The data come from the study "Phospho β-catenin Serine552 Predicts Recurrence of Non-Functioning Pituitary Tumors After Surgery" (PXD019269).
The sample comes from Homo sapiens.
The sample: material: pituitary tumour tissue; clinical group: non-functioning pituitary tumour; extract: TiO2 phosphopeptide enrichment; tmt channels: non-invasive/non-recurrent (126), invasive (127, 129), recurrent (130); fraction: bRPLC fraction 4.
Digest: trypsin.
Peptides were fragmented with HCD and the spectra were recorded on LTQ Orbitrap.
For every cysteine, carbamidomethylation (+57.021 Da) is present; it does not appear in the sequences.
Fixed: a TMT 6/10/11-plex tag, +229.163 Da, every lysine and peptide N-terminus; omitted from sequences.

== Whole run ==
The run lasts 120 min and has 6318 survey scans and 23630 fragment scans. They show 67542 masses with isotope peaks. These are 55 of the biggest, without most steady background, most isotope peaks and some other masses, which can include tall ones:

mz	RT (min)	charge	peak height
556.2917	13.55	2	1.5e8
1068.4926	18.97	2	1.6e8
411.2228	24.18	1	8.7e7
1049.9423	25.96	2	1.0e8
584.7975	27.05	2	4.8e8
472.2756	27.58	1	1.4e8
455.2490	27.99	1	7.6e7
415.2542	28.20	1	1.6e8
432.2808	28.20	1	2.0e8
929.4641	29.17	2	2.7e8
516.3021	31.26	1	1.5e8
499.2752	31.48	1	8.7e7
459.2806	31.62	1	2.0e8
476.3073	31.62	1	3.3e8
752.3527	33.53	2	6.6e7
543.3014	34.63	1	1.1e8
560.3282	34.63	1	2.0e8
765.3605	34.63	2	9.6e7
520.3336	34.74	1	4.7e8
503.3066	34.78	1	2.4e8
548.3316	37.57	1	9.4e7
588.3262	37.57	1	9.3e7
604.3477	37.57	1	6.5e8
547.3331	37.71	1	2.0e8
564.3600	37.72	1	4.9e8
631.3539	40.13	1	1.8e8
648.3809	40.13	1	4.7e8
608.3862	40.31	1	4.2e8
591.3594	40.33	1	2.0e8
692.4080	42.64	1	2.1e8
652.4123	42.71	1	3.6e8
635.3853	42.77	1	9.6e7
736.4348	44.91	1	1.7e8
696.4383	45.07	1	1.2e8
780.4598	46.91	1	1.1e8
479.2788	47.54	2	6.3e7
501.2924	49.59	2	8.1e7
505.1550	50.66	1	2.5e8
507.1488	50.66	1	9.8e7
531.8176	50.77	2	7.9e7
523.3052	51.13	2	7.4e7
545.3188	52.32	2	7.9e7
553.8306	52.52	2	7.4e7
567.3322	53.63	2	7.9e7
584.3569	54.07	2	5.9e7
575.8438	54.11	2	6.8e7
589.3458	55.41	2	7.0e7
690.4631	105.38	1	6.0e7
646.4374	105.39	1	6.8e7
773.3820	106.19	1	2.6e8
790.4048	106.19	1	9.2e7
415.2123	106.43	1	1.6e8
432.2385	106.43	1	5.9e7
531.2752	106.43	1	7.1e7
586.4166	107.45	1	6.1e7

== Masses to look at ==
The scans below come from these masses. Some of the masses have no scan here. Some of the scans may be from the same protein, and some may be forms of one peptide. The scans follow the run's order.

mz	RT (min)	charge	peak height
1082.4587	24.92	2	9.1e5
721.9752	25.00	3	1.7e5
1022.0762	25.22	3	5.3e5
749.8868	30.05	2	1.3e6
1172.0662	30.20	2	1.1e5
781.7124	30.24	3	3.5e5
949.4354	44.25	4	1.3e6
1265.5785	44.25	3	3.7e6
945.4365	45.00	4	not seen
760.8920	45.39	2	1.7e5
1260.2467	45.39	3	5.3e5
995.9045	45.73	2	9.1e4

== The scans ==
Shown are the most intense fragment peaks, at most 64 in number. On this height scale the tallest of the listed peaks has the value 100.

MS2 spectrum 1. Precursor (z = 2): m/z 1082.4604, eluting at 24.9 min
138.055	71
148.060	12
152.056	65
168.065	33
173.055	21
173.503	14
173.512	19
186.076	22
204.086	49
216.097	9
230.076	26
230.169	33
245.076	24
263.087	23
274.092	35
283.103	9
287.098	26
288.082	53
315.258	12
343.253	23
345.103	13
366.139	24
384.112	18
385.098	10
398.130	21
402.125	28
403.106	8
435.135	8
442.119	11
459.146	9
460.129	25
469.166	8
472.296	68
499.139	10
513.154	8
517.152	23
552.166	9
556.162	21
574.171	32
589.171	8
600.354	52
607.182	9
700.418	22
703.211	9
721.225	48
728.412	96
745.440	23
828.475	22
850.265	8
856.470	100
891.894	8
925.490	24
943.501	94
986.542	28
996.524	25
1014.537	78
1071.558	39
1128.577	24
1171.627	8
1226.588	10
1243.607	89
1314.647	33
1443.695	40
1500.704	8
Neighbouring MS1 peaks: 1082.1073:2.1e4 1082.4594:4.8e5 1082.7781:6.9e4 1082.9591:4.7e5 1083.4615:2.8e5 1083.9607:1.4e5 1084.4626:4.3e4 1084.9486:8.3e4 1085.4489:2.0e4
Peak labels: {"148.060": "y1", "263.087": "y2", "435.135": "y4", "607.182": "y6", "721.225": "y8", "850.265": "y9", "343.253": "b1", "472.296": "b2", "600.354": "b3", "728.412": "b4", "856.470": "b5", "943.501": "b6", "1014.537": "b7", "1071.558": "b8", "1128.577": "b9", "1243.607": "b10", "1314.647": "b11", "1443.695": "b12", "1500.704": "b13", "245.076": "y2-H2O", "589.171": "y6-H2O", "703.211": "y8-H2O", "925.490": "b6-H2O", "996.524": "b7-H2O", "1226.588": "b10-NH3", "315.258": "a1", "700.418": "a4", "828.475": "a5", "986.542": "a7", "173.055": "internal GD", "216.097": "internal QS", "230.076": "internal GGD", "287.098": "internal GGGD", "288.082": "internal GDD", "345.103": "internal GGDD", "403.106": "internal DDGD", "230.169": "tag ion"}
Rank 1: LEQQQSAGGDAEGGGDDGDE
Match confidence: confident, 99%

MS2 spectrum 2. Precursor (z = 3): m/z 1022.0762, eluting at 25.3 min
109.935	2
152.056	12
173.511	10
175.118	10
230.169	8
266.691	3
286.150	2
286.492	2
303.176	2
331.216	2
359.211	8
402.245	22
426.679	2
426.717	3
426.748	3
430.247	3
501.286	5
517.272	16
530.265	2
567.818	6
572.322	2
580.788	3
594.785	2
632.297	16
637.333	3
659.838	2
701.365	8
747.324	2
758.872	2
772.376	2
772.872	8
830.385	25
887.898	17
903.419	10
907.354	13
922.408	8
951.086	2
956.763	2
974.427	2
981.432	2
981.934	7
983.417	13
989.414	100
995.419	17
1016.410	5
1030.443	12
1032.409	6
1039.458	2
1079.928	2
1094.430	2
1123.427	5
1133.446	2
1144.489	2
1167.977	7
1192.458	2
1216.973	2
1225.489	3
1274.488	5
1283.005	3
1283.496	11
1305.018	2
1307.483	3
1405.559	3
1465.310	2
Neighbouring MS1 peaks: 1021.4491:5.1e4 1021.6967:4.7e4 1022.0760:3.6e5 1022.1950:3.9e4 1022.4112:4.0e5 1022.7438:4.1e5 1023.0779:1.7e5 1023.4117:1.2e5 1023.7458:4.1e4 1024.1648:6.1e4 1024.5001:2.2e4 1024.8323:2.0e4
Peak labels: {"175.118": "y1", "303.176": "y2", "402.245": "y3", "517.272": "y4", "632.297": "y5", "747.324": "y6", "907.354": "y7", "1123.427": "y9", "359.211": "b1", "430.247": "b2", "501.286": "b3", "572.322": "b4", "701.365": "b5", "903.419": "b7", "530.265": "b8²⁺", "594.785": "b9²⁺", "772.872": "b12²⁺", "830.385": "b13²⁺", "887.898": "b14²⁺", "1216.973": "b19²⁺", "286.150": "y2-NH3", "1192.458": "y10-H3PO4", "1307.483": "y11-H3PO4", "1032.409": "y17-H3PO4²⁺", "1133.446": "y19-H3PO4²⁺", "922.408": "b15-H3PO4²⁺", "1030.443": "b17-H3PO4²⁺", "1167.977": "b19-H3PO4²⁺", "1225.489": "b20-H3PO4²⁺", "1283.005": "b21-H3PO4²⁺", "331.216": "a1", "989.414": "precursor-H3PO4³⁺", "230.169": "tag ion"}
Rank 1: EAAAESDRELNEDDS(+79.97)TDCDDDVQR
Match confidence: confident, 99%

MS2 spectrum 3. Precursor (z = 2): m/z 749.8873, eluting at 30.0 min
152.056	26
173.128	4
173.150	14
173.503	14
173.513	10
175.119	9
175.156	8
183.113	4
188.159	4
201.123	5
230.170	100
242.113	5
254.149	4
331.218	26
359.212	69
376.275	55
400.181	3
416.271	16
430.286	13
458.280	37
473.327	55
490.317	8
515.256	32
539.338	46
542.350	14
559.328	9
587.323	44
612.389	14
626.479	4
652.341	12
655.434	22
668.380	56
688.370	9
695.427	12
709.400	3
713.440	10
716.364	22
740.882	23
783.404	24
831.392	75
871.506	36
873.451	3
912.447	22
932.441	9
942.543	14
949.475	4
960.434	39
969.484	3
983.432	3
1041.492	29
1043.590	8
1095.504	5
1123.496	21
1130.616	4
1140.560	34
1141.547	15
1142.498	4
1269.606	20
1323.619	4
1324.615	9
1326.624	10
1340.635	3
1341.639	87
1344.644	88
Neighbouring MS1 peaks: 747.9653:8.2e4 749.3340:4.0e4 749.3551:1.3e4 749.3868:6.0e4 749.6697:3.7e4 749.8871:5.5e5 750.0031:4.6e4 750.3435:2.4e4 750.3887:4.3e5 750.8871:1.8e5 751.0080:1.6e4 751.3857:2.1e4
Peak labels: {"376.275": "y1", "539.338": "y2", "668.380": "y3", "783.404": "y4", "912.447": "y5", "1041.492": "y6", "1140.560": "y7", "359.212": "b1", "458.280": "b2", "587.323": "b3", "716.364": "b4", "831.392": "b5", "960.434": "b6", "1123.496": "b7", "331.218": "a1", "430.286": "a2", "559.328": "a3", "688.370": "a4", "932.441": "a6", "1095.504": "a7", "740.882": "precursor-H2O²⁺", "230.170": "tag ion"}
Rank 1: EVEEDEYK
Match confidence: confident, 99%

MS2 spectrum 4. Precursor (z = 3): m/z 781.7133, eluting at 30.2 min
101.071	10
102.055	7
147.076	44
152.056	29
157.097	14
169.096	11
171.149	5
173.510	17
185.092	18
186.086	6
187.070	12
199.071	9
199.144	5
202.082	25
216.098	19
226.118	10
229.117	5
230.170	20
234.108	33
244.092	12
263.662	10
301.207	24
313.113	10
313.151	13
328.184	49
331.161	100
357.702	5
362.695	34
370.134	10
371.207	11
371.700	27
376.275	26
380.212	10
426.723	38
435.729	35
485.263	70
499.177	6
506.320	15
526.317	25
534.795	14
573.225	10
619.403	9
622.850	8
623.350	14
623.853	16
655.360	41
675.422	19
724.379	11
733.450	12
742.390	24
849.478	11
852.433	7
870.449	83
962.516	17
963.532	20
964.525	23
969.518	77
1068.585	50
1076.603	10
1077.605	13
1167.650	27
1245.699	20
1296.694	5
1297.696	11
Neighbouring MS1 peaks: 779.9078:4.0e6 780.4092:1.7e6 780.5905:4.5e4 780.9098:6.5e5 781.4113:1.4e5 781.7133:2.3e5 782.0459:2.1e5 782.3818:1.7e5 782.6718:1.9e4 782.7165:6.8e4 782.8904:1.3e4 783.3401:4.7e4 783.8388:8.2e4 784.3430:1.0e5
Peak labels: {"147.076": "y1", "234.108": "y2", "331.161": "y3", "301.207": "b1", "526.317": "b3", "655.360": "b4", "742.390": "b5", "870.449": "b6", "969.518": "b7", "1068.585": "b8", "1167.650": "b9", "1296.694": "b10", "216.098": "y2-H2O", "313.151": "y3-H2O", "724.379": "b5-H2O", "852.433": "b6-H2O", "157.097": "internal SP-CO", "171.149": "internal VV-CO", "185.092": "internal SP", "186.086": "internal GQ", "187.070": "internal EG", "199.144": "internal VV", "202.082": "internal GGS", "226.118": "internal PQ", "229.117": "internal VE", "244.092": "internal EGG", "328.184": "internal VVE", "101.071": "imm(Q)", "102.055": "imm(E)", "230.170": "tag ion"}
Rank 1: APQESQVVVEGGSGEGQGSPSQ
Match confidence: confident, 99%

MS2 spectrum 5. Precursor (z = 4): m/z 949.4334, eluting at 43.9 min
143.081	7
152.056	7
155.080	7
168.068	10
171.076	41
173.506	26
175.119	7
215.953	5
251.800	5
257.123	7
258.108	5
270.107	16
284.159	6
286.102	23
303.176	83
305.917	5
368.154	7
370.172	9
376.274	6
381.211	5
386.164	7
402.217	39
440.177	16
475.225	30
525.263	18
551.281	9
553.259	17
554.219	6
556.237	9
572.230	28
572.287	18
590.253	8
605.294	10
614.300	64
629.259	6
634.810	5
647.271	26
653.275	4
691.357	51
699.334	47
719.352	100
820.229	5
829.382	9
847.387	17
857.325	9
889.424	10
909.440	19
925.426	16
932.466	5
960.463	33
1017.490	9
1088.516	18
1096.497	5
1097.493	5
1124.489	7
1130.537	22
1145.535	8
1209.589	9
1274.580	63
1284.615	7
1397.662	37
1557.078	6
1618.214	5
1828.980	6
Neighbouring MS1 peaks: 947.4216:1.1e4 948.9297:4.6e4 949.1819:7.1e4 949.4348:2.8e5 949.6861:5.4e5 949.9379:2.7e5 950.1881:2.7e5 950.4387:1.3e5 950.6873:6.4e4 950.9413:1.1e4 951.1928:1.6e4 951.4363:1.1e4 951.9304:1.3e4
Peak labels: {"175.119": "y1", "303.176": "y2", "475.225": "y4", "590.253": "y5", "647.271": "y6", "847.387": "y8", "1017.490": "y10", "1130.537": "y11", "614.300": "y12²⁺", "1284.615": "y13", "1397.662": "y14", "699.334": "y14²⁺", "402.217": "b2", "572.287": "b4", "719.352": "b5", "889.424": "b7", "960.463": "b8", "1088.516": "b9", "1145.535": "b10", "1274.580": "b11", "629.259": "y6-H2O", "829.382": "y8-H2O", "1209.589": "y12-H2O", "605.294": "y12-H2O²⁺", "691.357": "a5", "932.466": "a8", "143.081": "internal P(+15.99)G-CO", "155.080": "internal PG", "171.076": "internal P(+15.99)G", "257.123": "internal GAQ", "258.108": "internal P(+15.99)GS", "270.107": "internal PGD", "284.159": "internal P(+15.99)GL", "286.102": "internal DP(+15.99)G", "370.172": "internal P(+15.99)GAQ", "381.211": "internal LP(+15.99)GP", "386.164": "internal AQGE", "440.177": "internal PGDP(+15.99)G", "551.281": "internal P(+15.99)GLP(+15.99)GP", "553.259": "internal PGDP(+15.99)GL", "556.237": "internal P(+15.99)GAQGE", "572.230": "internal P(+15.99)GSQGE"}
Rank 1: GDP(+15.99)GFP(+15.99)GAQGEP(+15.99)GSQGEPGDP(+15.99)GLP(+15.99)GPP(+15.99)GLSIGDGDQR
Match confidence: doubtful, 25%
Other contenders: GDP(+15.99)GFP(+15.99)GAQGEPGSQGEP(+15.99)GDP(+15.99)GLP(+15.99)GPP(+15.99)GLSIGDGDQR - doubtful, 25%; GDP(+15.99)GFP(+15.99)GAQGEP(+15.99)GSQGEP(+15.99)GDPGLP(+15.99)GPP(+15.99)GLSIGDGDQR - doubtful, 25%
The fragments leave the site open.

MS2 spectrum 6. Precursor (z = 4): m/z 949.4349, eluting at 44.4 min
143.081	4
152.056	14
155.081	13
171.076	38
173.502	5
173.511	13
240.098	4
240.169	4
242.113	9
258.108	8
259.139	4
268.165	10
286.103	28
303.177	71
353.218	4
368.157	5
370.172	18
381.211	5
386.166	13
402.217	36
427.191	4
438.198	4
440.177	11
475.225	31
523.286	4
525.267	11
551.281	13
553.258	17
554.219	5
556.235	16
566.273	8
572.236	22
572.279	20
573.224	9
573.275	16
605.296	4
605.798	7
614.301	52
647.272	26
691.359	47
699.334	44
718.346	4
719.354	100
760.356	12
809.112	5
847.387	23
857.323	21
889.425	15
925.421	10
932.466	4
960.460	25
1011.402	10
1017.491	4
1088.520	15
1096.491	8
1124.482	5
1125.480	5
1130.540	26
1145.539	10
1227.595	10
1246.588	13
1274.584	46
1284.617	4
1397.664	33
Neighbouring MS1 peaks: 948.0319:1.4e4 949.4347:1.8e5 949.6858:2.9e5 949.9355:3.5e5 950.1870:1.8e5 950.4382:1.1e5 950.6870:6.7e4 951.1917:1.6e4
Peak labels: {"303.177": "y2", "475.225": "y4", "647.272": "y6", "760.356": "y7", "847.387": "y8", "1017.491": "y10", "1130.540": "y11", "1227.595": "y12", "614.301": "y12²⁺", "1284.617": "y13", "1397.664": "y14", "699.334": "y14²⁺", "402.217": "b2", "719.354": "b5", "889.425": "b7", "960.460": "b8", "1088.520": "b9", "1145.539": "b10", "1274.584": "b11", "572.236": "y5-H2O", "573.224": "y5-NH3", "605.296": "y12-H2O²⁺", "691.359": "a5", "932.466": "a8", "1246.588": "a11", "143.081": "internal P(+15.99)G-CO", "155.081": "internal PG", "171.076": "internal P(+15.99)G", "240.098": "internal P(+15.99)GS-H2O", "242.113": "internal P(+15.99)GA", "258.108": "internal P(+15.99)GS", "286.103": "internal DP(+15.99)G", "370.172": "internal P(+15.99)GAQ", "381.211": "internal LP(+15.99)GP", "386.166": "internal AQGE", "427.191": "internal P(+15.99)GAQG", "438.198": "internal P(+15.99)GPP(+15.99)G", "440.177": "internal PGDP(+15.99)G", "551.281": "internal P(+15.99)GLP(+15.99)GP", "553.258": "internal PGDP(+15.99)GL", "556.235": "internal P(+15.99)GAQGE"}
Rank 1: GDP(+15.99)GFP(+15.99)GAQGEP(+15.99)GSQGEPGDP(+15.99)GLP(+15.99)GPP(+15.99)GLSIGDGDQR
Match confidence: doubtful, 25%
Other contenders: GDP(+15.99)GFP(+15.99)GAQGEPGSQGEP(+15.99)GDP(+15.99)GLP(+15.99)GPP(+15.99)GLSIGDGDQR - doubtful, 25%; GDP(+15.99)GFP(+15.99)GAQGEP(+15.99)GSQGEP(+15.99)GDPGLP(+15.99)GPP(+15.99)GLSIGDGDQR - doubtful, 25%
The fragments leave the site open.

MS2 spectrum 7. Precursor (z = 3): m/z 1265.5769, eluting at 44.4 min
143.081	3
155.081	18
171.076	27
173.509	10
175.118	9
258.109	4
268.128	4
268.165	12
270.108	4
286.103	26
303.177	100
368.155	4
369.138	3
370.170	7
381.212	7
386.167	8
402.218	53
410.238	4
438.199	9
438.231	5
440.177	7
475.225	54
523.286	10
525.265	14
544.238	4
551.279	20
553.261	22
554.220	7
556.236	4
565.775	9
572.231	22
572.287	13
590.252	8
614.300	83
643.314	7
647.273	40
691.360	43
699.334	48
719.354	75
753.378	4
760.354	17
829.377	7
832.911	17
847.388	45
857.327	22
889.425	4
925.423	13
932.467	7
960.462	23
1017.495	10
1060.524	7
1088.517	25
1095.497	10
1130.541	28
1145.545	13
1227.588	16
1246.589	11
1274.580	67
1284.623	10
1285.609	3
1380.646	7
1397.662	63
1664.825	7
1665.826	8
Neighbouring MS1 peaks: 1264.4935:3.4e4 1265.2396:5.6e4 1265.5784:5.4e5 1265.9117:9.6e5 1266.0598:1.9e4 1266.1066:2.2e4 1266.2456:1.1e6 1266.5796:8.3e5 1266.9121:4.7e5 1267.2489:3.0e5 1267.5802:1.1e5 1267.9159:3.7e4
Peak labels: {"175.118": "y1", "303.177": "y2", "475.225": "y4", "590.252": "y5", "647.273": "y6", "760.354": "y7", "847.388": "y8", "1017.495": "y10", "1130.541": "y11", "565.775": "y11²⁺", "1227.588": "y12", "614.300": "y12²⁺", "1284.623": "y13", "1397.662": "y14", "699.334": "y14²⁺", "1664.825": "y17", "832.911": "y17²⁺", "402.218": "b2", "572.287": "b4", "719.354": "b5", "889.425": "b7", "960.462": "b8", "1088.517": "b9", "1145.545": "b10", "1274.580": "b11", "829.377": "y8-H2O", "1380.646": "y14-NH3", "691.360": "a5", "932.467": "a8", "1060.524": "a9", "1246.589": "a11", "143.081": "internal P(+15.99)G-CO", "155.081": "internal PG", "171.076": "internal P(+15.99)G", "258.109": "internal P(+15.99)GS", "268.128": "internal P(+15.99)GP", "268.165": "internal PGL", "270.108": "internal GDP", "286.103": "internal DP(+15.99)G", "370.170": "internal P(+15.99)GAQ", "381.212": "internal PGLP(+15.99)", "386.167": "internal AQGE", "438.199": "internal P(+15.99)GPP(+15.99)G", "438.231": "internal PGLP(+15.99)G", "440.177": "internal P(+15.99)GDPG", "551.279": "internal P(+15.99)GPP(+15.99)GL", "553.261": "internal P(+15.99)GDPGL", "556.236": "internal P(+15.99)GAQGE", "572.231": "internal P(+15.99)GSQGE", "1665.826": "y17 isotope"}
Rank 1: GDP(+15.99)GFP(+15.99)GAQGEP(+15.99)GSQGEP(+15.99)GDPGLP(+15.99)GPP(+15.99)GLSIGDGDQR
Match confidence: leaning, 70%

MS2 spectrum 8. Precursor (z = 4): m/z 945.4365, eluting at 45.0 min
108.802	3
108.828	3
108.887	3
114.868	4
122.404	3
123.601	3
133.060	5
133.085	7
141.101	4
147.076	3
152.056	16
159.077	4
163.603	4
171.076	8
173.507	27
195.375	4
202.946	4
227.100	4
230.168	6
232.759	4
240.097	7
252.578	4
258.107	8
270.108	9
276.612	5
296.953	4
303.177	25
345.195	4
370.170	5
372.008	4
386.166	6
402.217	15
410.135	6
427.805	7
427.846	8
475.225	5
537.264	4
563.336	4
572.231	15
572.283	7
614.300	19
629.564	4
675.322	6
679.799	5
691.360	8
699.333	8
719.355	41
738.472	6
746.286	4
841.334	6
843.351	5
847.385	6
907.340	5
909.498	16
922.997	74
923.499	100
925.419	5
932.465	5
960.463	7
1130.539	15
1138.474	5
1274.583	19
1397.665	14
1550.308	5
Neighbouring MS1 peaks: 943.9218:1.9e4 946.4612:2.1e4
Peak labels: {"303.177": "y2", "475.225": "y4", "847.385": "y8", "1130.539": "y11", "614.300": "y12²⁺", "1397.665": "y14", "699.333": "y14²⁺", "402.217": "b2", "572.283": "b4", "719.355": "b5", "960.463": "b8", "1274.583": "b11", "691.360": "a5", "932.465": "a8", "270.108": "internal PGD", "370.170": "internal P(+15.99)GAQ", "386.166": "internal AQGE", "230.168": "tag ion"}
Rank 1: GDP(+15.99)GFP(+15.99)GAQGEPGSQGEPGDP(+15.99)GLP(+15.99)GPP(+15.99)GLSIGDGDQR
Match confidence: doubtful, 15%
Other contenders: GDP(+15.99)GFP(+15.99)GAQGEP(+15.99)GSQGEPGDPGLP(+15.99)GPP(+15.99)GLSIGDGDQR - doubtful, 10%; GDP(+15.99)GFP(+15.99)GAQGEPGSQGEP(+15.99)GDPGLP(+15.99)GPP(+15.99)GLSIGDGDQR - doubtful, 10%
The fragments leave the site open.

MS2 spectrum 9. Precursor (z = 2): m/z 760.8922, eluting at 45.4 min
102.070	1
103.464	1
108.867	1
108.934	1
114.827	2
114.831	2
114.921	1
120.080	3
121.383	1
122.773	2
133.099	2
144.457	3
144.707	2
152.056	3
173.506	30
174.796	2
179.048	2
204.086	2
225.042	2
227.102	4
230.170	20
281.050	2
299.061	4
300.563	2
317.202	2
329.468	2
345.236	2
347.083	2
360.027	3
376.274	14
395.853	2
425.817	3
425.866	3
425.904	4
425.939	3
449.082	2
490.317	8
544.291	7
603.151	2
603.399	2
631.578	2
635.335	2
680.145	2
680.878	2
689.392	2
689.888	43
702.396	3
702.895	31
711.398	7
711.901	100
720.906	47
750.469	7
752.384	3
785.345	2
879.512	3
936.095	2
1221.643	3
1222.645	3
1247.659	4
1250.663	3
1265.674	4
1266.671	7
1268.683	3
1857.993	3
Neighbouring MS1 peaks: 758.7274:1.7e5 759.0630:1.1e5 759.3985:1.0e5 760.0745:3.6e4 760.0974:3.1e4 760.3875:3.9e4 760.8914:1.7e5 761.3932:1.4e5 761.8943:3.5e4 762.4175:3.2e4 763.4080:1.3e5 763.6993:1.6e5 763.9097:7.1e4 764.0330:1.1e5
Peak labels: {"376.274": "y1", "490.317": "y2", "603.399": "y3", "750.469": "y4", "879.512": "y5", "317.202": "b1", "544.291": "b4-H3PO4", "711.901": "precursor-H3PO4²⁺", "120.080": "imm(F)", "230.170": "tag ion"}
Rank 1: SGTS(+79.97)EFLNK
Match confidence: leaning, 80%
Other contenders: SGT(+79.97)SEFLNK - doubtful, 15%
The fragments leave the site open.

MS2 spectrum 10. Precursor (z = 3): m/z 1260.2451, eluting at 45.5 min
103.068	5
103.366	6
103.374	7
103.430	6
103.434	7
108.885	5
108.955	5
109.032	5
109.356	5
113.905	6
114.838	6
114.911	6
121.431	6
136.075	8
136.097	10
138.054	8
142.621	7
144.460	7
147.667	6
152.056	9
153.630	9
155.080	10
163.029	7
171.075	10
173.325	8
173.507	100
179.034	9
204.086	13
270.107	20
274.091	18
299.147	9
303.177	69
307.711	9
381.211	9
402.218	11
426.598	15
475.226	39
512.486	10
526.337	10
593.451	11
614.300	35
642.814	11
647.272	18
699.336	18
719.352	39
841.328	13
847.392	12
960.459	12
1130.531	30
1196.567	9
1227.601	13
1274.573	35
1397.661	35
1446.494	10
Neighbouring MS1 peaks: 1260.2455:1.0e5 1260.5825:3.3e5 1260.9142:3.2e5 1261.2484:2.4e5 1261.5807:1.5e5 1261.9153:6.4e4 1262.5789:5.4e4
Peak labels: {"303.177": "y2", "475.226": "y4", "647.272": "y6", "847.392": "y8", "1130.531": "y11", "1227.601": "y12", "614.300": "y12²⁺", "642.814": "y13²⁺", "1397.661": "y14", "699.336": "y14²⁺", "1196.567": "y25²⁺", "402.218": "b2", "719.352": "b5", "960.459": "b8", "1274.573": "b11", "155.080": "internal PG", "171.075": "internal P(+15.99)G", "270.107": "internal PGD", "381.211": "internal PGLP(+15.99)"}
Rank 1: GDP(+15.99)GFP(+15.99)GAQGEP(+15.99)GSQGEPGDPGLP(+15.99)GPP(+15.99)GLSIGDGDQR
Match confidence: doubtful, 15%
Other contenders: GDP(+15.99)GFP(+15.99)GAQGEPGSQGEP(+15.99)GDPGLP(+15.99)GPP(+15.99)GLSIGDGDQR - doubtful, 10%; GDP(+15.99)GFP(+15.99)GAQGEPGSQGEPGDP(+15.99)GLP(+15.99)GPP(+15.99)GLSIGDGDQR - doubtful, 10%
The fragments leave the site open.

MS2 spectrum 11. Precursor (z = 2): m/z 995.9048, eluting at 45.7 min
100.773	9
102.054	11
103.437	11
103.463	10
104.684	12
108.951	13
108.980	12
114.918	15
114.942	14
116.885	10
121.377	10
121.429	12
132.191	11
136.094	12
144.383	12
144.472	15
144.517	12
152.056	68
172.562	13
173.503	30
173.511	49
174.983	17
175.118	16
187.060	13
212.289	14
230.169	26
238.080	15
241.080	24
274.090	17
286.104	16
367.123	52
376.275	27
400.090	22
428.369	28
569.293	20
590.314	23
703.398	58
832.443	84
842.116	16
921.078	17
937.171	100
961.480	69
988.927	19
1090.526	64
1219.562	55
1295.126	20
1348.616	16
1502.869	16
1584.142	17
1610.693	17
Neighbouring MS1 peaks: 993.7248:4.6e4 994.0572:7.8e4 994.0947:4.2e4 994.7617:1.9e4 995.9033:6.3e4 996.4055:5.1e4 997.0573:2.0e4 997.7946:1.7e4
Peak labels: {"590.314": "b3", "703.398": "b4", "832.443": "b5", "961.480": "b6", "1090.526": "b7", "1219.562": "b8", "1348.616": "b9", "102.054": "imm(E)", "230.169": "tag ion"}
Rank 1: SCLLEEEEES(+79.97)GEEAA
Match confidence: confident, 99%

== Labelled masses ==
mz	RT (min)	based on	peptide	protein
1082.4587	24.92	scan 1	LEQQQSAGGDAEGGGDDGDE	CKAP5
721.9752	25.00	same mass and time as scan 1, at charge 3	LEQQQSAGGDAEGGGDDGDE	CKAP5
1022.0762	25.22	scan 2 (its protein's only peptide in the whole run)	EAAAESDRELNEDDS(+79.97)TDCDDDVQR	RNF139 (rests on one peptide)
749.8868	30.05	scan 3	EVEEDEYK	HSP90B1
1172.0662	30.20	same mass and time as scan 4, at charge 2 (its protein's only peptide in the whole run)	APQESQVVVEGGSGEGQGSPSQ	TBC1D9B (rests on one peptide)
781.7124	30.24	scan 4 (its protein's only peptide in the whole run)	APQESQVVVEGGSGEGQGSPSQ	TBC1D9B (rests on one peptide)
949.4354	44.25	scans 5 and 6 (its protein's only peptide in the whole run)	GDP(+15.99)GFP(+15.99)GAQGEP(+15.99)GSQGEPGDP(+15.99)GLP(+15.99)GPP(+15.99)GLSIGDGDQR (only a guess)	COL4A2, if the peptide is right (rests on one peptide)
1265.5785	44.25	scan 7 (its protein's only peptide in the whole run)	GDP(+15.99)GFP(+15.99)GAQGEP(+15.99)GSQGEP(+15.99)GDPGLP(+15.99)GPP(+15.99)GLSIGDGDQR (uncertain)	COL4A2, if the peptide is right (rests on one peptide)
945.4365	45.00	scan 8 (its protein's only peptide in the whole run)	GDP(+15.99)GFP(+15.99)GAQGEPGSQGEPGDP(+15.99)GLP(+15.99)GPP(+15.99)GLSIGDGDQR (only a guess)	COL4A2, if the peptide is right (rests on one peptide)
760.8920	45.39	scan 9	SGTS(+79.97)EFLNK (site uncertain)	HSP90B1
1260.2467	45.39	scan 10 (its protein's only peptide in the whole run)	GDP(+15.99)GFP(+15.99)GAQGEP(+15.99)GSQGEPGDPGLP(+15.99)GPP(+15.99)GLSIGDGDQR (only a guess)	COL4A2, if the peptide is right (rests on one peptide)
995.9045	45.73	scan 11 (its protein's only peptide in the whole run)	SCLLEEEEES(+79.97)GEEAA	POP5 (rests on one peptide)

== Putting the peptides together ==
- Scans 3 and 9: 2 peptides of Endoplasmin (HSP90B1, P14625). These scans cover residues 169-177 and 349-356 of its 803 residues.